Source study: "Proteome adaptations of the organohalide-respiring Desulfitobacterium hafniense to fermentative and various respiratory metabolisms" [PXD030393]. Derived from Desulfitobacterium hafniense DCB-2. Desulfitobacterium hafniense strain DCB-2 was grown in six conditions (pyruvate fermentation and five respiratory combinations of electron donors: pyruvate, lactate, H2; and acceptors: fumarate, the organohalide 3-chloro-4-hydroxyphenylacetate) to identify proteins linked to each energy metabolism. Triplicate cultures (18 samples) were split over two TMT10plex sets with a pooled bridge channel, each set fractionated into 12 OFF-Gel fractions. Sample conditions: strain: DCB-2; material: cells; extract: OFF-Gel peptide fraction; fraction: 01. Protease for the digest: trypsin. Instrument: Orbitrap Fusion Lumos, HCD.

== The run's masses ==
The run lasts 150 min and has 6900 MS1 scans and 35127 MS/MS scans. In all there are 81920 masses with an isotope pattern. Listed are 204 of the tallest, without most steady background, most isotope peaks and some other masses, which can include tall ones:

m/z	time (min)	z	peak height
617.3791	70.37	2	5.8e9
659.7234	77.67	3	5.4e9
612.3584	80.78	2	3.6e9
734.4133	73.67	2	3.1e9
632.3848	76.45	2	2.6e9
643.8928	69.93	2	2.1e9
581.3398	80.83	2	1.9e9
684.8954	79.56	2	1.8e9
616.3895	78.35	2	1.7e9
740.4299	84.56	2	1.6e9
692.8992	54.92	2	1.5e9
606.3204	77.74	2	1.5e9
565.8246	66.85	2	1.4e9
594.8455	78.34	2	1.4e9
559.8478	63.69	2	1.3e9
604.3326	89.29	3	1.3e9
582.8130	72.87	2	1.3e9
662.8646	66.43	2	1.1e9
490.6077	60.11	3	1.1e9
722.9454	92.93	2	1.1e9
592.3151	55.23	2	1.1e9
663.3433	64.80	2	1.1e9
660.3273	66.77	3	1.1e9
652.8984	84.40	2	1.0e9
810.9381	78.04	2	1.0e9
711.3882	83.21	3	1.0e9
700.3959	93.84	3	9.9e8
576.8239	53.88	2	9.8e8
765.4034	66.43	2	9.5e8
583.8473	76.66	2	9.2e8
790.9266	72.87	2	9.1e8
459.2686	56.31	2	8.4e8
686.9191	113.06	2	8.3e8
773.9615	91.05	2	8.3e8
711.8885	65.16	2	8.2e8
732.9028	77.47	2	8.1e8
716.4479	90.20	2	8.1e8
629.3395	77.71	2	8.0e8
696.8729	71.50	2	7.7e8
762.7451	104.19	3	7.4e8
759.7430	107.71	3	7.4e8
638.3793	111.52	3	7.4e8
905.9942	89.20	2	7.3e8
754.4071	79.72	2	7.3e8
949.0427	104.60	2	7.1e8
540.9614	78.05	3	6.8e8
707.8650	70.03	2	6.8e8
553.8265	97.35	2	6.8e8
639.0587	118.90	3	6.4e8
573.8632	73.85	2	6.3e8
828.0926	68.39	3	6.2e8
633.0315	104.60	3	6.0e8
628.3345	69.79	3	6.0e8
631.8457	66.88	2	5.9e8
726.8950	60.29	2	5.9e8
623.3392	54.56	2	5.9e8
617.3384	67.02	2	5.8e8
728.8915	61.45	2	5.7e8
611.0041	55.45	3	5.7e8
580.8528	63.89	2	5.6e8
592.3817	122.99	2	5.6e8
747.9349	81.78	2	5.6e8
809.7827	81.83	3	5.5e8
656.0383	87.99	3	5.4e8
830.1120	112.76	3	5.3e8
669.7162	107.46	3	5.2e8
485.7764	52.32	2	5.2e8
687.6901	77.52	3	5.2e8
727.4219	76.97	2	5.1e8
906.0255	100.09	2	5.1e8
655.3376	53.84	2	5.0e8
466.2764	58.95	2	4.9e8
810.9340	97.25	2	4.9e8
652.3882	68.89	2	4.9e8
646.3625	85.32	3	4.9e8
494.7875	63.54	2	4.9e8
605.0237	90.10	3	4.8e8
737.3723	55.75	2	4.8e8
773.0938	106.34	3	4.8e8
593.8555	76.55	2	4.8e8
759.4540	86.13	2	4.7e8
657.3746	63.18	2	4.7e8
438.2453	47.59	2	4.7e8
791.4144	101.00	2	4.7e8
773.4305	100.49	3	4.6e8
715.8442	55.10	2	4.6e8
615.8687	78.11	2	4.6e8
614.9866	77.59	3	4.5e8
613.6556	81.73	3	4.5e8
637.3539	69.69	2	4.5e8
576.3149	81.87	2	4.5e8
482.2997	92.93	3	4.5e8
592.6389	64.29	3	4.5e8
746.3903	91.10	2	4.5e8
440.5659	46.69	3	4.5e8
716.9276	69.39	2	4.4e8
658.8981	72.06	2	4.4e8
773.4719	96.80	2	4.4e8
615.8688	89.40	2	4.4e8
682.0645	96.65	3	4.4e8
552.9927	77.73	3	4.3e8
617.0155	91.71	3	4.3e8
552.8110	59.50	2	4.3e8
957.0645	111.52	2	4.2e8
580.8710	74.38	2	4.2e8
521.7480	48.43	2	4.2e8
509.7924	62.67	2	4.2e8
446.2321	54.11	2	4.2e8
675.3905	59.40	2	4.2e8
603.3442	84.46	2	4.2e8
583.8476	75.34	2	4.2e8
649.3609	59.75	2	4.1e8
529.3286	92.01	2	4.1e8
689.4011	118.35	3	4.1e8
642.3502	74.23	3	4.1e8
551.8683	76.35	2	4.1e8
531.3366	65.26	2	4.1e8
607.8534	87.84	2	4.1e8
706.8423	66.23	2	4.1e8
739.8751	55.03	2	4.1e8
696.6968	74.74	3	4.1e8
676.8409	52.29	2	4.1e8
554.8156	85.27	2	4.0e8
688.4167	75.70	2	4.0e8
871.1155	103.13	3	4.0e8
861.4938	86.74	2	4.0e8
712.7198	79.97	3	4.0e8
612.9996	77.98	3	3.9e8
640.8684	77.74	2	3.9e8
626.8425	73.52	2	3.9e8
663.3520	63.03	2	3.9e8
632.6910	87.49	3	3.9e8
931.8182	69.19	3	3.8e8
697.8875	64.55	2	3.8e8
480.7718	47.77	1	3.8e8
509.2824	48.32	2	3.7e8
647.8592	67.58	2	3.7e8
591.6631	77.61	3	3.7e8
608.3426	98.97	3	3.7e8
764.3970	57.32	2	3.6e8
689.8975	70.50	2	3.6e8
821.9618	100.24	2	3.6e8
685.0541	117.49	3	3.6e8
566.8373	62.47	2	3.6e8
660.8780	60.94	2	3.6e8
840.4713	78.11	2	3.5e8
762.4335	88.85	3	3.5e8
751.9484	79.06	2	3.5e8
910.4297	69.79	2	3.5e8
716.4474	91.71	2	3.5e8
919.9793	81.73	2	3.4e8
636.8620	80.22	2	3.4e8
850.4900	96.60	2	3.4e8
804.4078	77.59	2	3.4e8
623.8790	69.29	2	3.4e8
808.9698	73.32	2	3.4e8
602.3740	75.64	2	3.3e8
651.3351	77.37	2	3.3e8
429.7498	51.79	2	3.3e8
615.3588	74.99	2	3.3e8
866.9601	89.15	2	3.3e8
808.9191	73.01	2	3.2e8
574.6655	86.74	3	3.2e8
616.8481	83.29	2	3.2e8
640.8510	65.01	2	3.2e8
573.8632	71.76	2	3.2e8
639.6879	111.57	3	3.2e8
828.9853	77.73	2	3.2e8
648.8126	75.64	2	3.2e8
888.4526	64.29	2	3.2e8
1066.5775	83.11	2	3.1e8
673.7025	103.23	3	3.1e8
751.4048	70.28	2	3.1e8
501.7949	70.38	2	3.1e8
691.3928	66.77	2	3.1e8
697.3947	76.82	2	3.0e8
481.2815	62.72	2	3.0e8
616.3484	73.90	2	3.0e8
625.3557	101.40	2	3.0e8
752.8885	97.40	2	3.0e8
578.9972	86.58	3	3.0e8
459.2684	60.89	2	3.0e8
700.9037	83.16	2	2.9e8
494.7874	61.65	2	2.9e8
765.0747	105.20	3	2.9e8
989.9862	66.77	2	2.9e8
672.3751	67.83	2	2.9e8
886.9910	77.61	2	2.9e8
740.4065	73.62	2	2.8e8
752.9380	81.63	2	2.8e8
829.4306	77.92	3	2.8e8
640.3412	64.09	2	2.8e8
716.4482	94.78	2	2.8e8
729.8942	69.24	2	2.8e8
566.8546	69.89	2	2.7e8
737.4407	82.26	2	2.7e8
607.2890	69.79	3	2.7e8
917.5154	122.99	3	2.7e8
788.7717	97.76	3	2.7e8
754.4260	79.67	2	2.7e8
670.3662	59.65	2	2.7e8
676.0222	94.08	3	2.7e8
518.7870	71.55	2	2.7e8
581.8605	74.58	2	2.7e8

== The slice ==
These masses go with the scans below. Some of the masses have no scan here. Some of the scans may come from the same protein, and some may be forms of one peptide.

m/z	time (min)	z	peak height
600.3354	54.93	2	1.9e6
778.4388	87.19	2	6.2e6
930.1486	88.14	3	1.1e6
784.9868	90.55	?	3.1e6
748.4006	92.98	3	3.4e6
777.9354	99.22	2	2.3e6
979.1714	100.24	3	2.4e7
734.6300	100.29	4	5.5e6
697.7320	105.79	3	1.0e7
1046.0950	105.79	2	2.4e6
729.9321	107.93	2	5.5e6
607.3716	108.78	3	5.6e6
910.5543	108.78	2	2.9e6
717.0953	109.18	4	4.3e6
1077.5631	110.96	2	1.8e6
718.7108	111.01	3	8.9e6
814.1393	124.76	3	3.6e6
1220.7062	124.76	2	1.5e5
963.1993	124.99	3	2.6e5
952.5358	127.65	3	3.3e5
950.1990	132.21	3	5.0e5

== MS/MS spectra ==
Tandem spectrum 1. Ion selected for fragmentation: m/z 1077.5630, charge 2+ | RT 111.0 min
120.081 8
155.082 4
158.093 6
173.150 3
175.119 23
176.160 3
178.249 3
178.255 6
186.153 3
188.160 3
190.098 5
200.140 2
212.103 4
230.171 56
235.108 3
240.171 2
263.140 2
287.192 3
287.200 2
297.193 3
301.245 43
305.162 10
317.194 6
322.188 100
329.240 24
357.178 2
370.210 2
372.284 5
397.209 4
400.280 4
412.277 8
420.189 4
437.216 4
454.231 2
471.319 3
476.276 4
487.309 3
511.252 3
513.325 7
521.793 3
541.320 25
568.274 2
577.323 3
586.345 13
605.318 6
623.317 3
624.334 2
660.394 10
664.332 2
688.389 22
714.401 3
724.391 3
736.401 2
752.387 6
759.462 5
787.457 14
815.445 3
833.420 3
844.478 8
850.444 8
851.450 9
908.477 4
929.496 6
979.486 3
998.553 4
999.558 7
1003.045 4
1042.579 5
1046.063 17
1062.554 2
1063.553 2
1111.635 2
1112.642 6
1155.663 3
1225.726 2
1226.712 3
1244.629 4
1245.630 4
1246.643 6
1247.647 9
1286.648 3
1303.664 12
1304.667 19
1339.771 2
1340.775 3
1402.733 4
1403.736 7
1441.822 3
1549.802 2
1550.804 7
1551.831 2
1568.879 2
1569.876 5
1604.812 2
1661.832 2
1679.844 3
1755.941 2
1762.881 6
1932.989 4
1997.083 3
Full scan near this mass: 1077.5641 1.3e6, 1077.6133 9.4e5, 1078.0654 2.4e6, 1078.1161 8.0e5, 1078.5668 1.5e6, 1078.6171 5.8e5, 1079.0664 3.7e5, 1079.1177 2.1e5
Candidate sequences:
1. [TMT6plex]-VM[Oxidation]EFVGPGIENLSVDFR | 99%
Marked peaks:
120.081 F immonium
155.082 int(GP)
158.093 y1-NH3
175.119 y1
212.103 int(GPG)
230.171 tag ion
301.245 a1
305.162 y2-NH3
322.188 y2
329.240 b1
357.178 int(IEN)
397.209 int(PGIE)
412.277 b2-CH4SO
420.189 y3-NH3
437.216 y3
476.276 b2
511.252 int(PGIEN)
541.320 b3-CH4SO
577.323 a3
605.318 b3
623.317 y5
624.334 int(PGIENL)
688.389 b4-CH4SO
724.391 a4
736.401 y6
752.387 b4
787.457 b5-CH4SO
833.420 y7-NH3
844.478 b6-CH4SO
850.444 y7
851.450 b5
908.477 b6
979.486 y8
998.553 b8-CH4SO
1062.554 b8
1063.553 b8 13C
1111.635 b9-CH4SO
1246.643 y11
1247.647 y11 13C
1303.664 y12
1304.667 b10
1402.733 y13
1549.802 y14
1661.832 y15-NH3

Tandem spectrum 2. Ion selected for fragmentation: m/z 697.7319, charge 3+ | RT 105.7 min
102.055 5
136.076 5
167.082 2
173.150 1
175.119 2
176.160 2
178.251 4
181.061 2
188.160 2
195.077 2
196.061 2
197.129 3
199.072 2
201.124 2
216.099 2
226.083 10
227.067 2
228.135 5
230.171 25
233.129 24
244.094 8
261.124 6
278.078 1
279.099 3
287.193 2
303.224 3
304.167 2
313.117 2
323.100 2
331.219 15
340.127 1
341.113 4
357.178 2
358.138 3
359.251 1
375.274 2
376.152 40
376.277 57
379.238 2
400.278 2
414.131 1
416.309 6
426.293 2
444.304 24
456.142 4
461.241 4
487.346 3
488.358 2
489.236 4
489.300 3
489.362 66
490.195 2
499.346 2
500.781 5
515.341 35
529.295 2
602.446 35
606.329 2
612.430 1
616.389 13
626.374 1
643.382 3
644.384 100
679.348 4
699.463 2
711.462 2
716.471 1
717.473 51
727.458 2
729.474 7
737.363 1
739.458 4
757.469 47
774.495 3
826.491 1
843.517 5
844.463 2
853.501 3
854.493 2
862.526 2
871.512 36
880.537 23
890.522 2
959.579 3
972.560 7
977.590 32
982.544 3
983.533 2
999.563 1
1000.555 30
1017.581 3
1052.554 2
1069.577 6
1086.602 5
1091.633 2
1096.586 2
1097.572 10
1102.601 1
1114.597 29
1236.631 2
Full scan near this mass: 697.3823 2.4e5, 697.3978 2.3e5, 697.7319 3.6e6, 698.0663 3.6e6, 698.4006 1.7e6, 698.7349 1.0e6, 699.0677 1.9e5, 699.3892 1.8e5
Candidate sequences:
1. [TMT6plex]-TIAELNENPYDILK[TMT6plex] | 99%
Marked peaks:
102.055 E immonium
136.076 Y immonium
216.099 int(NE-CO)
226.083 int(NE-H2O)
228.135 int(LN)
230.171 tag ion
233.129 int(PY-CO)
244.094 int(NE)
261.124 int(PY)
279.099 int(YD)
303.224 a1
331.219 b1
340.127 int(NEN-H2O)
357.178 int(ELN)
358.138 int(NEN)
359.251 y1-NH3
376.152 int(PYD)
376.277 y1
416.309 a2
426.293 b2-H2O
444.304 b2
487.346 a3
489.236 int(PYDI)
489.300 y6++
489.362 y2
490.195 int(NPYD)
515.341 b3
602.446 y3
616.389 a4
626.374 b4-H2O
644.384 b4
699.463 y4-H2O
717.473 y4
729.474 a5
739.458 b5-H2O
757.469 b5
843.517 a6
853.501 b6-H2O
854.493 b6-NH3
862.526 y5-H2O
871.512 b6
880.537 y5
959.579 y6-H2O
972.560 a7
977.590 y6
982.544 b7-H2O
983.533 b7-NH3
1000.555 b7
1086.602 a8
1091.633 y7
1096.586 b8-H2O
1097.572 b8-NH3
1114.597 b8

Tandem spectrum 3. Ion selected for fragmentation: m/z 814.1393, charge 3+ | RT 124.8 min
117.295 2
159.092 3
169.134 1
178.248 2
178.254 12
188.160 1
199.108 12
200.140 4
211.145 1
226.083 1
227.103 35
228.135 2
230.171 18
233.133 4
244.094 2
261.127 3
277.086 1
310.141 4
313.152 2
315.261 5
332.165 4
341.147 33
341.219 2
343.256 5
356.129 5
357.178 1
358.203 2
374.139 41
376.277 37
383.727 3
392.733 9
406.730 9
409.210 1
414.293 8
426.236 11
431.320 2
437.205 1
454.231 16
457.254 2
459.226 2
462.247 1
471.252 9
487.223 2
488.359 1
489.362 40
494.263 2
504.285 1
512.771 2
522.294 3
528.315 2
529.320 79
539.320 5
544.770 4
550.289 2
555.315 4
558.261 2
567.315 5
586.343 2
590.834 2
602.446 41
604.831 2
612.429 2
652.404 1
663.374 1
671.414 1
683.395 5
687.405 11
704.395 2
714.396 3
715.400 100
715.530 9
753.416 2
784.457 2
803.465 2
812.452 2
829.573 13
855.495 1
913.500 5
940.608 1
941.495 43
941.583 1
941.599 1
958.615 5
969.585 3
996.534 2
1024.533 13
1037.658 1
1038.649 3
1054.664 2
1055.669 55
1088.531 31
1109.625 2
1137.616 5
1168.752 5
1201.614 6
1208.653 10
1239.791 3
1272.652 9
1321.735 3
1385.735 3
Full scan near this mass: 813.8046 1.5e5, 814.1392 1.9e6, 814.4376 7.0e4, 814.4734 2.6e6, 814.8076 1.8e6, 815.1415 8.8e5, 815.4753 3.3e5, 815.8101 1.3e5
Candidate sequences:
1. [TMT6plex]-IADWPEM[Oxidation]IALPENILLK[TMT6plex] | 99%
Marked peaks:
159.092 W immonium
199.108 int(PE-CO)
200.140 int(NI-CO)
211.145 int(LP)
226.083 int(EN-H2O)
227.103 int(PE)
228.135 int(NI)
230.171 tag ion
233.133 int(M[Oxidation]I-CO)
244.094 int(EN)
261.127 int(M[Oxidation]I)
277.086 int(EM[Oxidation])
315.261 a1
332.165 int(M[Oxidation]IA)
341.147 int(PEN)
341.219 int(NIL)
343.256 b1
356.129 int(PEM[Oxidation]-H2O)
357.178 int(ENI)
374.139 int(PEM[Oxidation])
376.277 y1
414.293 b2
454.231 int(LPEN)
487.223 int(PEM[Oxidation]I)
489.362 y2
529.320 b3
558.261 int(PEM[Oxidation]IA)
567.315 int(PENIL)
602.446 y3
687.405 a4
715.400 b4
715.530 y4
784.457 a5
812.452 b5
829.573 y5
913.500 a6
940.608 y6-H2O
941.495 b6
941.583 y6-NH3
958.615 y6
1024.533 b7-CH4SO
1037.658 y7-H2O
1038.649 y7-NH3
1055.669 y7
1088.531 b7
1137.616 b8-CH4SO
1168.752 y8
1201.614 b8
1208.653 b9-CH4SO
1239.791 y9
1272.652 b9
1321.735 b10-CH4SO
1385.735 b10

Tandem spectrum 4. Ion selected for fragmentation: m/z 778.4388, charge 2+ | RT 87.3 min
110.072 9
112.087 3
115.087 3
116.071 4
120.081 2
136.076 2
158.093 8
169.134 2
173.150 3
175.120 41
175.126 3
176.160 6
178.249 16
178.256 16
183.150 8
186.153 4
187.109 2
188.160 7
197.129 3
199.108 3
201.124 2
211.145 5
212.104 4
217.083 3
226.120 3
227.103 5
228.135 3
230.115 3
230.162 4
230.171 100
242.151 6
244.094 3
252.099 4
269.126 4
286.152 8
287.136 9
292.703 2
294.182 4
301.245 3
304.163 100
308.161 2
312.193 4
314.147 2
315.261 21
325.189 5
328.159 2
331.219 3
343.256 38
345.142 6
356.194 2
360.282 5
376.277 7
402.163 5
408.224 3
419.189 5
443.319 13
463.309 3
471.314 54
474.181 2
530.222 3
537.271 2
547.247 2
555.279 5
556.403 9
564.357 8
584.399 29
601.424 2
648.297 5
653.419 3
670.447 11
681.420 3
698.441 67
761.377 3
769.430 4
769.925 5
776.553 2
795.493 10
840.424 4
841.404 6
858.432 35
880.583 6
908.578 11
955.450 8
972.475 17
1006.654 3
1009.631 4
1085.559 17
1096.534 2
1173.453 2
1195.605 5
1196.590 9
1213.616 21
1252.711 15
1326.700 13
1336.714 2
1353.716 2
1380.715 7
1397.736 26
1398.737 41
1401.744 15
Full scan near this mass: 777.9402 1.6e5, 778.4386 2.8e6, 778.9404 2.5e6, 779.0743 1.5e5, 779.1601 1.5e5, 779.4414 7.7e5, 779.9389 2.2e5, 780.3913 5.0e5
Candidate sequences:
1. [TMT6plex]-LQLNPLTQDER | 99%
Marked peaks:
112.087 R-NH3 immonium
158.093 y1-NH3
175.120 y1
183.150 int(PL-CO)
211.145 int(PL)
212.104 int(NP)
228.135 int(LN)
230.115 int(TQ)
230.171 tag ion
242.151 int(QL)
244.094 int(QD)
286.152 y2-H2O
287.136 y2-NH3
294.182 int(PLT-H2O)
304.163 y2
312.193 int(PLT)
315.261 a1
325.189 int(LNP)
343.256 b1
345.142 int(TQD)
356.194 int(QLN)
402.163 y3-NH3
419.189 y3
443.319 a2
471.314 b2
474.181 int(TQDE)
530.222 y4-NH3
547.247 y4
555.279 int(PLTQD)
556.403 a3
584.399 b3
648.297 y5
670.447 a4
681.420 b4-NH3
698.441 b4
761.377 y6
769.430 precursor-H2O++
769.925 precursor-NH3++
795.493 b5
840.424 y7-H2O
841.404 y7-NH3
858.432 y7
880.583 a6
908.578 b6
955.450 y8-NH3
972.475 y8
1009.631 b7
1085.559 y9
1195.605 y10-H2O
1196.590 y10-NH3
1213.616 y10
1252.711 b9

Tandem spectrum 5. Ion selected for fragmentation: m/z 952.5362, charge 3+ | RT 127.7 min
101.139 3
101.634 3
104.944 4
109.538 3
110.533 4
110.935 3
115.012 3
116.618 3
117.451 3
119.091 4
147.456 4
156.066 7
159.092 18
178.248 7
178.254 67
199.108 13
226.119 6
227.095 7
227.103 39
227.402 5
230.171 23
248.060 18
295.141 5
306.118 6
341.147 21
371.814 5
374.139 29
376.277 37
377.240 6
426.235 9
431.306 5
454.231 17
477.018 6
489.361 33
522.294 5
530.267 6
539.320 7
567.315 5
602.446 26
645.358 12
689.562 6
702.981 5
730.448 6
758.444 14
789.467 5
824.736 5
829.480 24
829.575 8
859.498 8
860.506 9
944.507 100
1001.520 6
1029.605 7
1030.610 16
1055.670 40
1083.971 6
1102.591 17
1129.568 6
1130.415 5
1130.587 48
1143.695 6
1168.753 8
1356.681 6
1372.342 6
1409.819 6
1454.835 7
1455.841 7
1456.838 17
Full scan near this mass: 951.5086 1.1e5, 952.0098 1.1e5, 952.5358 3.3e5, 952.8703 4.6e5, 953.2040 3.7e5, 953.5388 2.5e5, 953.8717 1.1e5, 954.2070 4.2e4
Compared with scan 3, this peptide measures about 415.19 Da heavier. Shared peaks include that scan's y1, y2, y3, y5, y7 and y8. Moved by the same mass: that scan's b1 to 758.444 (b5 here), b2 to 829.480 (b6 here), b3 to 944.507 (b7 here), b4 to 1130.587 (b8 here), b6 to 1356.681 (b10 here).
Candidate sequences:
1. [TMT6plex]-FGPNIADWPEM[Oxidation]IALPENILLK[TMT6plex] | 99%
Marked peaks:
159.092 W immonium
199.108 int(PE-CO)
227.103 int(PE)
230.171 tag ion
341.147 int(PEN)
374.139 int(PEM[Oxidation])
376.277 y1
377.240 b1
454.231 int(LPEN)
489.361 y2
567.315 int(PENIL)
602.446 y3
645.358 b4
730.448 a5
758.444 b5
829.480 b6
829.575 y5
944.507 b7
1055.670 y7
1102.591 a8
1130.587 b8
1168.753 y8
1356.681 b10

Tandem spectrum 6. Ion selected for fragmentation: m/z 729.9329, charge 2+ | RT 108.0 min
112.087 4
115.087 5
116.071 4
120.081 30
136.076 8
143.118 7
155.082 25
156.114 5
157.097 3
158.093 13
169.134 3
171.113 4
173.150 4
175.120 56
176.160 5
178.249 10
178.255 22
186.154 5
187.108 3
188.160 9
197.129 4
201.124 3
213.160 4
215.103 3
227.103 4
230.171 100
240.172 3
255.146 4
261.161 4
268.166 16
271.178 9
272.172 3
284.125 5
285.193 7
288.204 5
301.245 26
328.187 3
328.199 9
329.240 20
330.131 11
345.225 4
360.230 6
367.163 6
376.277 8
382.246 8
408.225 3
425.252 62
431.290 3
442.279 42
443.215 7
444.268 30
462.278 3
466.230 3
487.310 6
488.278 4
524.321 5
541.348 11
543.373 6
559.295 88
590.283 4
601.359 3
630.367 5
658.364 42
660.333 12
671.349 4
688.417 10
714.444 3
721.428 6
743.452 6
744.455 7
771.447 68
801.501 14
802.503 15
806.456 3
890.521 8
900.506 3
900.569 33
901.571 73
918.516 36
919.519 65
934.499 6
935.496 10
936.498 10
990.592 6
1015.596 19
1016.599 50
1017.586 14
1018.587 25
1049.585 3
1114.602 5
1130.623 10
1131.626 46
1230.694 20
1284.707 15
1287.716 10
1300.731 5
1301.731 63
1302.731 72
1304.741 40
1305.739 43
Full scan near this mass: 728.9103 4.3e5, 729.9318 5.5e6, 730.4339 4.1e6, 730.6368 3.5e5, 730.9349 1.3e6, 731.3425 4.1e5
Candidate sequences:
1. [TMT6plex]-VDDVLFVPGIR | 99%
Marked peaks:
112.087 R-NH3 immonium
120.081 F immonium
158.093 y1-NH3
175.120 y1
230.171 tag ion
268.166 int(PGI)
271.178 y5++
288.204 y2
301.245 a1
328.187 int(DVL)
328.199 y3-NH3
329.240 b1
330.131 int(DDV)
345.225 y3
360.230 int(VLF)
425.252 y4-NH3
442.279 y4
443.215 int(DDVL)
444.268 b2
524.321 y5-NH3
541.348 y5
559.295 b3
630.367 a4
658.364 b4
688.417 y6
743.452 a5
771.447 b5
801.501 y7
890.521 a6
900.506 b6-H2O
900.569 y8
918.516 b6
1015.596 y9
1017.586 b7
1130.623 y10

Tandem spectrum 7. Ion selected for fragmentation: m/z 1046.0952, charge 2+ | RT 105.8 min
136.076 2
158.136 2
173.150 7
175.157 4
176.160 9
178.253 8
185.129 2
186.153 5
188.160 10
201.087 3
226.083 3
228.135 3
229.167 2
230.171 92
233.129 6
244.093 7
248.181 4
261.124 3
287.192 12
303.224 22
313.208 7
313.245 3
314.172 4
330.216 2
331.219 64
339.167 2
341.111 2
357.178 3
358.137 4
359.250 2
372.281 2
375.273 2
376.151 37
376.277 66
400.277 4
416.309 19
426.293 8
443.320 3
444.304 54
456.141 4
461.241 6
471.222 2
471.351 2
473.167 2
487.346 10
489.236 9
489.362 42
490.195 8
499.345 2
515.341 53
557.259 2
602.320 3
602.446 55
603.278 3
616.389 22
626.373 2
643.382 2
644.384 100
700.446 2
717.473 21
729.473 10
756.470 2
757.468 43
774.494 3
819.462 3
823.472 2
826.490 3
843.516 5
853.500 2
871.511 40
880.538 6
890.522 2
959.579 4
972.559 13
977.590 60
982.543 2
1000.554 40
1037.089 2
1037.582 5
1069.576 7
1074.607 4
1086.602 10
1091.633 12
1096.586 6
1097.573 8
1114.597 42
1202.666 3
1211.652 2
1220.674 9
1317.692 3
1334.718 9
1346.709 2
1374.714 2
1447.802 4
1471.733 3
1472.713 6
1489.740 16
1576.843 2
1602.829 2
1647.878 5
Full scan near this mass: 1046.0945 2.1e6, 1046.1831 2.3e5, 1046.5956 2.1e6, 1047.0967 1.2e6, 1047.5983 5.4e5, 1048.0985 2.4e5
Same neutral mass as scan 2, at another charge and at about the same time. The peaks in common include scan 2's b8, y1, y2, y3, y4, y5, y6 and y7.
Candidate sequences:
1. [TMT6plex]-TIAELNENPYDILK[TMT6plex] | 99%
Marked peaks:
136.076 Y immonium
185.129 int(IA)
201.087 int(AE)
226.083 int(NE-H2O)
228.135 int(LN)
230.171 tag ion
233.129 int(PY-CO)
244.093 int(NE)
261.124 int(PY)
303.224 a1
314.172 int(IAE)
331.219 b1
339.167 int(ELN-H2O)
357.178 int(ELN)
358.137 int(NEN)
359.250 y1-NH3
376.151 int(PYD)
376.277 y1
416.309 a2
426.293 b2-H2O
444.304 b2
471.222 int(LNEN)
471.351 y2-H2O
487.346 a3
489.236 int(PYDI)
489.362 y2
490.195 int(NPYD)
515.341 b3
602.320 int(PYDIL)
602.446 y3
616.389 a4
626.373 b4-H2O
644.384 b4
700.446 y4-NH3
717.473 y4
729.473 a5
757.468 b5
843.516 a6
853.500 b6-H2O
871.511 b6
880.538 y5
959.579 y6-H2O
972.559 a7
977.590 y6
982.543 b7-H2O
1000.554 b7
1037.089 precursor-H2O++
1037.582 precursor-NH3++
1074.607 y7-NH3
1086.602 a8
1091.633 y7
1096.586 b8-H2O
1097.573 b8-NH3
1114.597 b8
1202.666 y8-H2O
1211.652 b9
1220.674 y8
1317.692 y9-NH3
1334.718 y9
1374.714 b10
1447.802 y10
1471.733 b11-H2O
1472.713 b11-NH3
1489.740 b11
1576.843 y11
1602.829 b12
1647.878 y12

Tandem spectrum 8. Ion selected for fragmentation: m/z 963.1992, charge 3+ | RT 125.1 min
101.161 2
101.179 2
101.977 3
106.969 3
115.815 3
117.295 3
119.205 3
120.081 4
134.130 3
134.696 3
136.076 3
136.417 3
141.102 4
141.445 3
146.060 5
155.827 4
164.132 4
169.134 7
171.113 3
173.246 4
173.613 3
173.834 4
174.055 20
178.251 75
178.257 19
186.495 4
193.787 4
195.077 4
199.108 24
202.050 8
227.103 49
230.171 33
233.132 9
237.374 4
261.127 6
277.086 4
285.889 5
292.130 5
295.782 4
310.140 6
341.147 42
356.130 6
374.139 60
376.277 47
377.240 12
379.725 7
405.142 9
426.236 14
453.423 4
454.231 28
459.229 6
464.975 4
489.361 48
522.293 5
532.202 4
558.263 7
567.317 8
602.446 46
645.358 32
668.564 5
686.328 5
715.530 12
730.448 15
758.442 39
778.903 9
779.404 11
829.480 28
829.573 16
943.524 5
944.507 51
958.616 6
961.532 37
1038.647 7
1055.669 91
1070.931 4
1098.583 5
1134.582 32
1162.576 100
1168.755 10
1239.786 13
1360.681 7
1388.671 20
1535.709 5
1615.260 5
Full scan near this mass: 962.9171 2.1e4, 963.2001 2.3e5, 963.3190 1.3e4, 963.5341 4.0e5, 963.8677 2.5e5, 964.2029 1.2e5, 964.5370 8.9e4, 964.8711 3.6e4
Relative to scan 5, this peptide measures about 31.99 Da heavier. Shared peaks include scan 5's b6, b7, y1, y2, y3, y5, y7 and y8. Moved by the same mass: that scan's b8 to 1162.576, b10 to 1388.671.
Candidate sequences:
1. [TMT6plex]-FGPNIADW[Dioxidation]PEM[Oxidation]IALPENILLK[TMT6plex] | 90%
Marked peaks:
120.081 F immonium
199.108 int(PE-CO)
227.103 int(PE)
230.171 tag ion
233.132 int(M[Oxidation]I-CO)
261.127 int(M[Oxidation]I)
277.086 int(EM[Oxidation])
341.147 int(PEN)
356.130 int(PEM[Oxidation]-H2O)
374.139 int(PEM[Oxidation])
376.277 y1
377.240 b1
405.142 int(ADW[Dioxidation])
454.231 int(LPEN)
489.361 y2
558.263 int(PEM[Oxidation]IA)
567.317 int(PENIL)
602.446 y3
645.358 b4
715.530 y4
730.448 a5
758.442 b5
829.480 b6
829.573 y5
944.507 b7
958.616 y6
1038.647 y7-NH3
1055.669 y7
1134.582 a8
1162.576 b8
1168.755 y8
1239.786 y9
1360.681 a10
1388.671 b10
1535.709 b11

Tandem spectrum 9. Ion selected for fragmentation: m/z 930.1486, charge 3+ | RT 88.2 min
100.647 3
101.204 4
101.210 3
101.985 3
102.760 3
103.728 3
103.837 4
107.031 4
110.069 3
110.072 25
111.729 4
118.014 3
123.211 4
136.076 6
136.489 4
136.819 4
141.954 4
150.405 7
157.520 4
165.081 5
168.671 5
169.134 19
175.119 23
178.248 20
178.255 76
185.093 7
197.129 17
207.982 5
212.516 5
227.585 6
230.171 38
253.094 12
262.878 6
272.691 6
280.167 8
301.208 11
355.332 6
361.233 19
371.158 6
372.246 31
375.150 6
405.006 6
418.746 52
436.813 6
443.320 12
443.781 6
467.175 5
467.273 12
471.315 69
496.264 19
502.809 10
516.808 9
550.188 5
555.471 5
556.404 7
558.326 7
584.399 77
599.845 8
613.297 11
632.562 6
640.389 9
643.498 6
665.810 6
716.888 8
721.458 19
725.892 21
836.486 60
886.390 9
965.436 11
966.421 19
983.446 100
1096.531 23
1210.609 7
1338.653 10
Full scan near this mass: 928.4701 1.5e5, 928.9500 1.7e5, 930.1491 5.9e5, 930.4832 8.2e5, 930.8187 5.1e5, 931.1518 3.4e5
Candidate sequences:
1. [TMT6plex]-AAVIHDPVTTTDELIPSGETSSYR | 99%
Marked peaks:
110.072 H immonium
136.076 Y immonium
169.134 int(PV-CO)
175.119 y1
185.093 int(PS)
197.129 int(PV)
230.171 tag ion
253.094 int(HD)
301.208 b1
361.233 b5++
371.158 int(PSGE)
372.246 b2
375.150 int(SGET)
418.746 b6++
443.320 a3
467.273 b7++
471.315 b3
516.808 b8++
556.404 a4
558.326 b9-H2O++
584.399 b4
613.297 y5
716.888 b12-H2O++
721.458 b5
725.892 b12++
836.486 b6
886.390 y8
965.436 y9-H2O
966.421 y9-NH3
983.446 y9
1096.531 y10
1338.653 y12

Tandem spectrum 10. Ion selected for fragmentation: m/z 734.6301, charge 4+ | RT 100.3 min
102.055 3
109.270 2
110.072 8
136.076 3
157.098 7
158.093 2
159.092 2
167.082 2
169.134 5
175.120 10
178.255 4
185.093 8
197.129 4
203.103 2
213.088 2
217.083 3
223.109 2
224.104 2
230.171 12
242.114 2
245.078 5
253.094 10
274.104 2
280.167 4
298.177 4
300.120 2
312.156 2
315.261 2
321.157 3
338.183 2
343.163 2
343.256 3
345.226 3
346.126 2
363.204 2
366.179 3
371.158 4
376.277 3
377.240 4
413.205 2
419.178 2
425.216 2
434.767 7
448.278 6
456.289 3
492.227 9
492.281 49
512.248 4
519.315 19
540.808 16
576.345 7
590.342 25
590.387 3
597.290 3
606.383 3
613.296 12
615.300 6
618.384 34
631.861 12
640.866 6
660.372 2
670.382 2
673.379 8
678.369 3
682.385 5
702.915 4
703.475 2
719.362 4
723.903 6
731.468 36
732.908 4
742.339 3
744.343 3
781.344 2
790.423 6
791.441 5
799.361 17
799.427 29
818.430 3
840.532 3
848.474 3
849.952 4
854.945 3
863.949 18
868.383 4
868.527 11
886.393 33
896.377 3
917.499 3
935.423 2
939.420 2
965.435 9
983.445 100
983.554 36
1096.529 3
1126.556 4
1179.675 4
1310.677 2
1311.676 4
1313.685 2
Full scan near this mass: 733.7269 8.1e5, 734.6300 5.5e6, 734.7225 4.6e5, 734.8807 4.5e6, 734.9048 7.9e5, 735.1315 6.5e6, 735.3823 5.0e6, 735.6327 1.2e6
Compared with scan 9, the neutral mass is about 147.07 Da heavier. Shared peaks include that scan's y1, y5, y8, y9 and y10. Shifted by that mass: scan 9's b1 to 448.278 (b2 here), b2 to 519.315 (b3 here), b3 to 618.384 (b4 here), b4 to 731.468 (b5 here), b5 to 868.527 (b6 here).
Candidate sequences:
1. [TMT6plex]-FAAVIHDPVTTTDELIPSGETSSYR | 99%
Marked peaks:
102.055 E immonium
110.072 H immonium
136.076 Y immonium
157.098 int(PS-CO)
158.093 y1-NH3
167.082 int(PS-H2O)
169.134 int(PV-CO)
175.120 y1
185.093 int(PS)
197.129 int(PV)
203.103 int(TT)
213.088 int(DP)
217.083 int(TD)
224.104 int(PSG-H2O)
230.171 tag ion
242.114 int(PSG)
245.078 int(DE)
253.094 int(HD)
274.104 int(SGE)
280.167 int(PVT-H2O)
298.177 int(PVT)
312.156 int(DPV)
321.157 y2-NH3
338.183 y2
346.126 int(TDE)
366.179 int(IHD)
371.158 int(PSGE)
377.240 b1
413.205 int(DPVT)
419.178 int(TTTD)
425.216 y3
434.767 b6++
448.278 b2
492.227 y9++
492.281 b7++
512.248 y4
519.315 b3
540.808 b8++
590.342 b9++
590.387 a4
613.296 y5
615.300 int(PVTTTD)
618.384 b4
631.861 b10-H2O++
640.866 b10++
682.385 b11-H2O++
703.475 a5
731.468 b5
732.908 b12-H2O++
742.339 y6
781.344 y7-H2O
790.423 b13-H2O++
799.361 y7
799.427 b13++
840.532 a6
854.945 b14-H2O++
863.949 b14++
868.383 y8-H2O
868.527 b6
886.393 y8
965.435 y9-H2O
983.445 y9
983.554 b7
1096.529 y10
1179.675 b9

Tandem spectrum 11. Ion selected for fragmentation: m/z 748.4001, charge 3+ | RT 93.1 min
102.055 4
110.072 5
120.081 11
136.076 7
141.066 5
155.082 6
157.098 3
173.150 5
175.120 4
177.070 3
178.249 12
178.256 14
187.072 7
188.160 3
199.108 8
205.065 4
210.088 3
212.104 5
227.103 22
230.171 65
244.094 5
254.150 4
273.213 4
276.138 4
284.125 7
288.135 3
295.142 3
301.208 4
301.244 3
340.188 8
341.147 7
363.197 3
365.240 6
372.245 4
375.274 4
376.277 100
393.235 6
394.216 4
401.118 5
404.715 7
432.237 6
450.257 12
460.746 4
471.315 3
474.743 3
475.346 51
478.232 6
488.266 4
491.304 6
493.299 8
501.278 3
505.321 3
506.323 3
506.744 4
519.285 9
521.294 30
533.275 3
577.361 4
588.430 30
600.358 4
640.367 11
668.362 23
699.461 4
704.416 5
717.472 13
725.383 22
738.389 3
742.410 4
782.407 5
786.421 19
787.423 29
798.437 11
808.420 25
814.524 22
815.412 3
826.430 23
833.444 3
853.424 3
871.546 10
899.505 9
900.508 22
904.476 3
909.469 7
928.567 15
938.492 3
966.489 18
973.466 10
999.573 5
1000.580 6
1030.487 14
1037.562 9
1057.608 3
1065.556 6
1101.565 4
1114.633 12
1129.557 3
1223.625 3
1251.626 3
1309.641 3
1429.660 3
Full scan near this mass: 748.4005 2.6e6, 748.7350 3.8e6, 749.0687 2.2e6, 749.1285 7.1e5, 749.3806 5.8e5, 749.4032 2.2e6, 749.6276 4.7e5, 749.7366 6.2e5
Candidate sequences:
1. [TMT6plex]-YGAFGTM[Oxidation]GVGEGGPELVK[TMT6plex] | 99%
Marked peaks:
102.055 E immonium
120.081 F immonium
136.076 Y immonium
155.082 int(GP)
157.098 int(GV)
177.070 int(M[Oxidation]G-CO)
187.072 int(GE)
199.108 int(PE-CO)
205.065 int(M[Oxidation]G)
212.104 int(GGP)
227.103 int(PE)
230.171 tag ion
244.094 int(GEG)
284.125 int(GPE)
340.188 int(PEL)
341.147 int(EGGP)
365.240 a1
376.277 y1
393.235 b1
450.257 b2
475.346 y2
493.299 a3
521.294 b3
588.430 y3
640.367 a4
668.362 b4
699.461 y4-H2O
717.472 y4
725.383 b5
798.437 a6
808.420 b6-H2O
814.524 y5
826.430 b6
871.546 y6
909.469 b7-CH4SO
928.567 y7
966.489 b8-CH4SO
973.466 b7
1030.487 b8
1057.608 y8
1065.556 b9-CH4SO
1101.565 a9
1114.633 y9
1129.557 b9
1251.626 b11-CH4SO
1429.660 b13

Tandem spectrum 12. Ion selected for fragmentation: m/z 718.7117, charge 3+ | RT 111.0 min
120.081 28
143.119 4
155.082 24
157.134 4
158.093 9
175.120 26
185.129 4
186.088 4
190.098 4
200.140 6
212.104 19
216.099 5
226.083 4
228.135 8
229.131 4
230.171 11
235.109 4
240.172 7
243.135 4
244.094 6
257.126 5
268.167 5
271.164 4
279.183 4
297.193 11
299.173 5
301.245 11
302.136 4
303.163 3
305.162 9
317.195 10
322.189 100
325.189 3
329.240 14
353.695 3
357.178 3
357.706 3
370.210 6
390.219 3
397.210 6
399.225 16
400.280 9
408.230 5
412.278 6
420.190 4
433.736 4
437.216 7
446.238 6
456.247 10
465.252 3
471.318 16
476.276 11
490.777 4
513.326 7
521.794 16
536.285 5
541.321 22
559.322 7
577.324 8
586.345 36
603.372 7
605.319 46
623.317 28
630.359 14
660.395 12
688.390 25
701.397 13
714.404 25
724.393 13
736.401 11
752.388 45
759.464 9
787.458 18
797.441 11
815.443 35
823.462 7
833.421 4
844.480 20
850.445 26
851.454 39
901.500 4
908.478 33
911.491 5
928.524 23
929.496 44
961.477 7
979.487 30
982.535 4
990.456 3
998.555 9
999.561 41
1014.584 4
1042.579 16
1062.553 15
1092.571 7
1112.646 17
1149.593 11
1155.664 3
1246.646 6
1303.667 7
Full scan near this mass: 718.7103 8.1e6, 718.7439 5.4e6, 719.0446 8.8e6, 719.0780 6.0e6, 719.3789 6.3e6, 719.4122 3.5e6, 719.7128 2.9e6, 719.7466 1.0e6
Same neutral mass as scan 1, in a different charge state and at about the same time. The peaks in common include scan 1's y2, y3, y5, y6, y7, y8, y11 and y12.
Candidate sequences:
1. [TMT6plex]-VM[Oxidation]EFVGPGIENLSVDFR | 99%
Marked peaks:
120.081 F immonium
155.082 int(GP)
158.093 y1-NH3
175.120 y1
200.140 int(NL-CO)
212.104 int(GPG)
216.099 int(EN-CO)
226.083 int(EN-H2O)
228.135 int(NL)
230.171 tag ion
243.135 int(IE)
244.094 int(EN)
268.167 int(PGI)
301.245 a1
302.136 int(SVD)
305.162 y2-NH3
322.189 y2
325.189 int(GPGI)
329.240 b1
357.178 int(IEN)
397.210 int(PGIE)
412.278 b2-CH4SO
420.190 y3-NH3
437.216 y3
476.276 b2
536.285 y4
541.321 b3-CH4SO
577.324 a3
605.319 b3
623.317 y5
688.390 b4-CH4SO
724.393 a4
736.401 y6
752.388 b4
787.458 b5-CH4SO
823.462 a5
833.421 y7-NH3
844.480 b6-CH4SO
850.445 y7
851.454 b5
908.478 b6
961.477 y8-H2O
979.487 y8
998.555 b8-CH4SO
1062.553 b8
1092.571 y9
1149.593 y10
1246.646 y11
1303.667 y12

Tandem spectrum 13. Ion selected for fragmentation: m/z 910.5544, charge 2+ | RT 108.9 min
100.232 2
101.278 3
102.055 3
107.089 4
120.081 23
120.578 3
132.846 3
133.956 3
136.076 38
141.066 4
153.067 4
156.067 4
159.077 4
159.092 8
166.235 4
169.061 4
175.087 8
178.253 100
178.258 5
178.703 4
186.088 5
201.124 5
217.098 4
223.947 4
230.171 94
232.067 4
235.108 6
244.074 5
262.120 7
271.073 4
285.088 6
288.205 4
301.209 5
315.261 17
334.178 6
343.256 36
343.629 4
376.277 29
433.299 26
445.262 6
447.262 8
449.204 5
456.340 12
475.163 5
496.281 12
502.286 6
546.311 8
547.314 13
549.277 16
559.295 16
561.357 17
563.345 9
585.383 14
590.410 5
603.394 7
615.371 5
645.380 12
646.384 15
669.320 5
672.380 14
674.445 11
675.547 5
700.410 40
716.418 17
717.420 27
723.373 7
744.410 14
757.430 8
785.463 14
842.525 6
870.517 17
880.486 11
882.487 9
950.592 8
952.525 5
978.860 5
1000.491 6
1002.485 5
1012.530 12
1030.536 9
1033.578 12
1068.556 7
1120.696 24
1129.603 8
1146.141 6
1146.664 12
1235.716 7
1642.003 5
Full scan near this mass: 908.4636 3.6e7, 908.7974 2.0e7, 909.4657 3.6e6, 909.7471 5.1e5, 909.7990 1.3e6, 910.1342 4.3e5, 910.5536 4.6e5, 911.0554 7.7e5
Candidate sequences:
1. [TMT6plex]-LIEN[Deamidated]GIYLIQGK[TMT6plex] | 99%
Marked peaks:
102.055 E immonium
136.076 Y immonium
230.171 tag ion
315.261 a1
334.178 int(GIY)
343.256 b1
376.277 y1
433.299 y2
447.262 int(GIYL)
449.204 int(N[Deamidated]GIY)
456.340 b2
561.357 y3
585.383 b3
674.445 y4
700.410 b4
757.430 b5
842.525 a6
870.517 b6
950.592 y6
1033.578 b7
1120.696 y8
1146.664 b8
1235.716 y9

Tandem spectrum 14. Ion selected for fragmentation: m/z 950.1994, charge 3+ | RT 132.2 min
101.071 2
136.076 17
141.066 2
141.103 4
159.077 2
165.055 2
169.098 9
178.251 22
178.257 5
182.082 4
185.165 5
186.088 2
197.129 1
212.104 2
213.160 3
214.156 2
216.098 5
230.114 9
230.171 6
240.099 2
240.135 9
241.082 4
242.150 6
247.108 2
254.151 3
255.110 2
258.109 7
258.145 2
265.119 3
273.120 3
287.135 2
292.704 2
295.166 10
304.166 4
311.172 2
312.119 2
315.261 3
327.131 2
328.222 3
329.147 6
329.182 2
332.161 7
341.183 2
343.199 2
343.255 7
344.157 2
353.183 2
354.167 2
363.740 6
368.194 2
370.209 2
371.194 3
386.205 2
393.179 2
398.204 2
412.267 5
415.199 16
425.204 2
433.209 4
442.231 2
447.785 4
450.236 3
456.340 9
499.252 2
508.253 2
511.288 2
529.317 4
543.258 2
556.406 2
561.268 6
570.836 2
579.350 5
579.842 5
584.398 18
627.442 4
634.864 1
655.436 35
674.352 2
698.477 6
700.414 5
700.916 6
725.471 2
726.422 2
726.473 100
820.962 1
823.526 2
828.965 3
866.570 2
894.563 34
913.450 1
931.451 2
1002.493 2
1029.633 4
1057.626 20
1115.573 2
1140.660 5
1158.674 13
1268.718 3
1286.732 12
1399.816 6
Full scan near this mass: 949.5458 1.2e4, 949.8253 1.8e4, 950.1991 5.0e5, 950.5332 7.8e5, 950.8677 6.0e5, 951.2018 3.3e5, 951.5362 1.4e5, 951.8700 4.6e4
Candidate sequences:
1. [TMT6plex]-ILQAAPAYTQLQEALANTGIGTVIY | 99%
Marked peaks:
101.071 Q immonium
136.076 Y immonium
141.066 int(TG-H2O)
141.103 int(AP-CO)
159.077 int(TG)
169.098 int(AP)
182.082 y1
185.165 int(VI-CO)
186.088 int(AN)
212.104 int(TQ-H2O)
213.160 int(VI)
214.156 int(LQ-CO)
216.098 int(NT)
230.114 int(TQ)
230.171 tag ion
240.099 int(QE-H2O)
240.135 int(AAP)
242.150 int(LQ)
247.108 int(YT-H2O)
255.110 int(NTG-H2O)
258.109 int(QE)
258.145 int(GTV)
265.119 int(YT)
273.120 int(NTG)
287.135 int(ANT)
295.166 y2
311.172 int(AAPA)
315.261 a1
329.147 int(QEA)
329.182 int(TGIG)
332.161 int(PAY)
343.199 int(TQL)
343.255 b1
344.157 int(ANTG)
353.183 int(LQE-H2O)
368.194 int(QAAP)
370.209 int(QLQ)
371.194 int(LQE)
386.205 int(NTGI)
393.179 int(YTQ)
433.209 int(PAYT)
442.231 int(LQEA)
456.340 b2
499.252 int(QLQE)
556.406 a3
561.268 int(PAYTQ)
584.398 b3
627.442 a4
655.436 b4
674.352 int(PAYTQL)
698.477 a5
726.473 b5
823.526 b6
866.570 a7
894.563 b7
1029.633 a8
1057.626 b8
1140.660 b9-H2O
1158.674 b9
1268.718 b10-H2O
1286.732 b10
1399.816 b11

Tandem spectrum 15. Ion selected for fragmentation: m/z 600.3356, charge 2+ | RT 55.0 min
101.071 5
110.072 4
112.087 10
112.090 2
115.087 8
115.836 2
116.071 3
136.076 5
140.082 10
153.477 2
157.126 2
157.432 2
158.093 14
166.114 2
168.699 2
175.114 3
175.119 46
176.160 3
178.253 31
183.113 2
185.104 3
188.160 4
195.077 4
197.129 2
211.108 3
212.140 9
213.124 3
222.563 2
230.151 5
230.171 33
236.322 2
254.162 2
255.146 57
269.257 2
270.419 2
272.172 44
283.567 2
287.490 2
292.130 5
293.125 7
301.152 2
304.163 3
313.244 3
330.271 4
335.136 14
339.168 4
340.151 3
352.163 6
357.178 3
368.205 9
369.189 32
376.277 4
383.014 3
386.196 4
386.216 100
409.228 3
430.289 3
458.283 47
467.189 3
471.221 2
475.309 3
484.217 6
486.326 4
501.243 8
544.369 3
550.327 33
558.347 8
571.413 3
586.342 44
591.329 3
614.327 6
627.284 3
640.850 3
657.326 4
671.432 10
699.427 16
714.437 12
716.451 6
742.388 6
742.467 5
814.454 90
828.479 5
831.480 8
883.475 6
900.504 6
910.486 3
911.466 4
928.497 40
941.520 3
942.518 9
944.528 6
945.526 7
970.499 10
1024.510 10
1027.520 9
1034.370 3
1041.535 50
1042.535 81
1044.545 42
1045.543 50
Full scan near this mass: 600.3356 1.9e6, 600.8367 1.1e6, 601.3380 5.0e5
Candidate sequences:
1. [TMT6plex]-K[Succinyl]QLDNPR | 90%
Marked peaks:
101.071 Q immonium
112.087 R-NH3 immonium
158.093 y1-NH3
175.119 y1
230.171 tag ion
254.162 y2-H2O
255.146 y2-NH3
272.172 y2
357.178 int(QLD)
368.205 y3-H2O
369.189 y3-NH3
386.216 y3
430.289 a1
458.283 b1
471.221 int(QLDN)
484.217 y4-NH3
501.243 y4
558.347 a2
586.342 b2
591.329 precursor-H2O++
614.327 y5
671.432 a3
699.427 b3
742.388 y6
814.454 b4
900.504 a5
910.486 b5-H2O
911.466 b5-NH3
928.497 b5

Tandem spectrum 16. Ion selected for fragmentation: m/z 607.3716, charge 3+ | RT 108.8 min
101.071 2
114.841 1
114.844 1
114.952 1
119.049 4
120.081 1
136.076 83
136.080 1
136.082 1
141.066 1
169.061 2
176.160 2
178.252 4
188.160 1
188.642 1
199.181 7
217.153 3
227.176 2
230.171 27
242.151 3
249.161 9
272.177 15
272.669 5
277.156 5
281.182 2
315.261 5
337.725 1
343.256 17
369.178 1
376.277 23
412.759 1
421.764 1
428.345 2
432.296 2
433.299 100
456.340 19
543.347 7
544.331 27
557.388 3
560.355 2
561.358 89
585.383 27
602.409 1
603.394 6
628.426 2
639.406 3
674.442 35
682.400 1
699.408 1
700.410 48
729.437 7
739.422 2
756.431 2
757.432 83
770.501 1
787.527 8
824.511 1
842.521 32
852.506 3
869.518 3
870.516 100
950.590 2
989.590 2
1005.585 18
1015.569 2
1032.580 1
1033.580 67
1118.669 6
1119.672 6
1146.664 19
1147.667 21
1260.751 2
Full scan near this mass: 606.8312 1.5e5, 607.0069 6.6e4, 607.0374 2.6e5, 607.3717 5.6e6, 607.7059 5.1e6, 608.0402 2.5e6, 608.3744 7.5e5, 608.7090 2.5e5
Same neutral mass as scan 13, at another charge and at about the same time. Recurring here: scan 13's b6, b7, b8, y1, y2, y3, y4 and y6.
Candidate sequences:
1. [TMT6plex]-LIEN[Deamidated]GIYLIQGK[TMT6plex] | 99%
Marked peaks:
101.071 Q immonium
136.076 Y immonium
188.642 y1++
199.181 int(LI-CO)
217.153 y2++
227.176 int(LI)
230.171 tag ion
242.151 int(IQ)
249.161 int(IY-CO)
272.669 y3-NH3++
277.156 int(IY)
281.182 y3++
315.261 a1
337.725 y4++
343.256 b1
376.277 y1
428.345 a2
433.299 y2
456.340 b2
543.347 y3-H2O
544.331 y3-NH3
557.388 a3
561.358 y3
585.383 b3
674.442 y4
682.400 b4-H2O
700.410 b4
729.437 a5
757.432 b5
770.501 y5-NH3
787.527 y5
842.521 a6
852.506 b6-H2O
870.516 b6
950.590 y6
1005.585 a7
1015.569 b7-H2O
1033.580 b7
1118.669 a8
1119.672 a8 13C
1146.664 b8
1147.667 b8 13C

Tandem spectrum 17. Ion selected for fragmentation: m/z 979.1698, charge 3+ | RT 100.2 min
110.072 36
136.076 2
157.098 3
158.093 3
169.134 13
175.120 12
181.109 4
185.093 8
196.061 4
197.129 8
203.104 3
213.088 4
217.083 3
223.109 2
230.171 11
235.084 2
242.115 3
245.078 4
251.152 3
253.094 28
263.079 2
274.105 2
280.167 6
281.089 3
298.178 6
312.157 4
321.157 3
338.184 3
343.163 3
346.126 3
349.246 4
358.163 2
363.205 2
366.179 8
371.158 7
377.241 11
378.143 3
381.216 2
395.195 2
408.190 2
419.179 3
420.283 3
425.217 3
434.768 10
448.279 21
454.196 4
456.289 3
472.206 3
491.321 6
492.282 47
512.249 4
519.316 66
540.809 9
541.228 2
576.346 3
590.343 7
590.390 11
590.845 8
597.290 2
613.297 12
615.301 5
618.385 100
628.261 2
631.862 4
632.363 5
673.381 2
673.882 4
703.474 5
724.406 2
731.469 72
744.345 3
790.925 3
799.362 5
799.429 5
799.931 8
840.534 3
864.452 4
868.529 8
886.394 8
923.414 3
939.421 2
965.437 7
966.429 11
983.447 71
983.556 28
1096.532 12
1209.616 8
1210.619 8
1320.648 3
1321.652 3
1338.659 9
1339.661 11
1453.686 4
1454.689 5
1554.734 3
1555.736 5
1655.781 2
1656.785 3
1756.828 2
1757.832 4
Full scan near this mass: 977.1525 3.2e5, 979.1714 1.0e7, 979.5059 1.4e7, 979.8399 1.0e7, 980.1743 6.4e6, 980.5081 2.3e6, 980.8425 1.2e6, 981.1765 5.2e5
The same neutral mass as scan 10, at another charge and at about the same time. The peaks in common include scan 10's y2, y3, y4, y5, y7, y8, y9 and y10.
Candidate sequences:
1. [TMT6plex]-FAAVIHDPVTTTDELIPSGETSSYR | 99%
Marked peaks:
110.072 H immonium
136.076 Y immonium
157.098 int(PS-CO)
158.093 y1-NH3
169.134 int(PV-CO)
175.120 y1
185.093 int(PS)
197.129 int(PV)
203.104 int(TT)
213.088 int(DP)
217.083 int(TD)
230.171 tag ion
242.115 int(PSG)
245.078 int(DE)
251.152 int(IH)
253.094 int(HD)
274.105 int(SGE)
280.167 int(PVT-H2O)
298.178 int(PVT)
312.157 int(DPV)
321.157 y2-NH3
338.184 y2
346.126 int(TDE)
349.246 a1
358.163 int(DEL)
366.179 int(IHD)
371.158 int(PSGE)
377.241 b1
408.190 y3-NH3
419.179 int(TTTD)
420.283 a2
425.217 y3
434.768 b6++
448.279 b2
472.206 int(PSGET)
491.321 a3
492.282 b7++
512.249 y4
519.316 b3
540.809 b8++
590.343 b9++
590.390 a4
590.845 b9++ 13C
613.297 y5
615.301 int(PVTTTD)
618.385 b4
631.862 b10-H2O++
632.363 b10-H2O++ 13C
703.474 a5
731.469 b5
799.362 y7
799.429 b13++
799.931 b13++ 13C
840.534 a6
868.529 b6
886.394 y8
965.437 y9-H2O
966.429 y9-NH3
983.447 y9
983.556 b7
1096.532 y10
1209.616 y11
1210.619 y11 13C
1320.648 y12-H2O
1321.652 y12-H2O 13C
1338.659 y12
1339.661 y12 13C
1453.686 y13
1454.689 y13 13C
1554.734 y14
1555.736 y14 13C
1655.781 y15
1656.785 y15 13C
1756.828 y16
1757.832 y16 13C

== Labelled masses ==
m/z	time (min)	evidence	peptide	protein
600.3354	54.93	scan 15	[TMT6plex]-K[Succinyl]QLDNPR	Aconitate hydratase domain protein (B8FZW9)
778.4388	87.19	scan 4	[TMT6plex]-LQLNPLTQDER	Aconitate hydratase domain protein (B8FZW9)
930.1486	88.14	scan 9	[TMT6plex]-AAVIHDPVTTTDELIPSGETSSYR	Aconitate hydratase domain protein (B8FZW9)
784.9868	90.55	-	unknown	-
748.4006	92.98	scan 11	[TMT6plex]-YGAFGTM[Oxidation]GVGEGGPELVK[TMT6plex]	Aconitate hydratase domain protein (B8FZW9)
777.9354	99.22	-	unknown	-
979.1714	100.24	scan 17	[TMT6plex]-FAAVIHDPVTTTDELIPSGETSSYR	Aconitate hydratase domain protein (B8FZW9)
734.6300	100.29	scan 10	[TMT6plex]-FAAVIHDPVTTTDELIPSGETSSYR	Aconitate hydratase domain protein (B8FZW9)
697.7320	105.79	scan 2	[TMT6plex]-TIAELNENPYDILK[TMT6plex]	Aconitate hydratase domain protein (B8FZW9)
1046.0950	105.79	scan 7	[TMT6plex]-TIAELNENPYDILK[TMT6plex]	Aconitate hydratase domain protein (B8FZW9)
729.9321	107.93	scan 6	[TMT6plex]-VDDVLFVPGIR	Aconitate hydratase domain protein (B8FZW9)
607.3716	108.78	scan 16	[TMT6plex]-LIEN[Deamidated]GIYLIQGK[TMT6plex]	Aconitate hydratase domain protein (B8FZW9)
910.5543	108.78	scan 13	[TMT6plex]-LIEN[Deamidated]GIYLIQGK[TMT6plex]	Aconitate hydratase domain protein (B8FZW9)
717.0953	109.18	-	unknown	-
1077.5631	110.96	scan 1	[TMT6plex]-VM[Oxidation]EFVGPGIENLSVDFR	Aconitate hydratase domain protein (B8FZW9)
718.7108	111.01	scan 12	[TMT6plex]-VM[Oxidation]EFVGPGIENLSVDFR	Aconitate hydratase domain protein (B8FZW9)
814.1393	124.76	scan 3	[TMT6plex]-IADWPEM[Oxidation]IALPENILLK[TMT6plex]	Aconitate hydratase domain protein (B8FZW9)
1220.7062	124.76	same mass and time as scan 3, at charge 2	[TMT6plex]-IADWPEM[Oxidation]IALPENILLK[TMT6plex]	Aconitate hydratase domain protein (B8FZW9)
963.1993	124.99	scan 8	[TMT6plex]-FGPNIADW[Dioxidation]PEM[Oxidation]IALPENILLK[TMT6plex]	Aconitate hydratase domain protein (B8FZW9)
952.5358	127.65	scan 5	[TMT6plex]-FGPNIADWPEM[Oxidation]IALPENILLK[TMT6plex]	Aconitate hydratase domain protein (B8FZW9)
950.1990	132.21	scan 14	[TMT6plex]-ILQAAPAYTQLQEALANTGIGTVIY	Aconitate hydratase domain protein (B8FZW9)

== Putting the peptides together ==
- Scans 1, 2, 3, 4, 5, 6, 7, 8, 9, 10, 11, 12, 13, 14, 15, 16 and 17: 12 peptides of Aconitate hydratase domain protein (Dhaf_1133, B8FZW9). These scans cover residues 4-15, 172-189, 239-255, 328-341, 349-355, 539-584, 640-664, 723-733 and 758-768 of its 783 residues.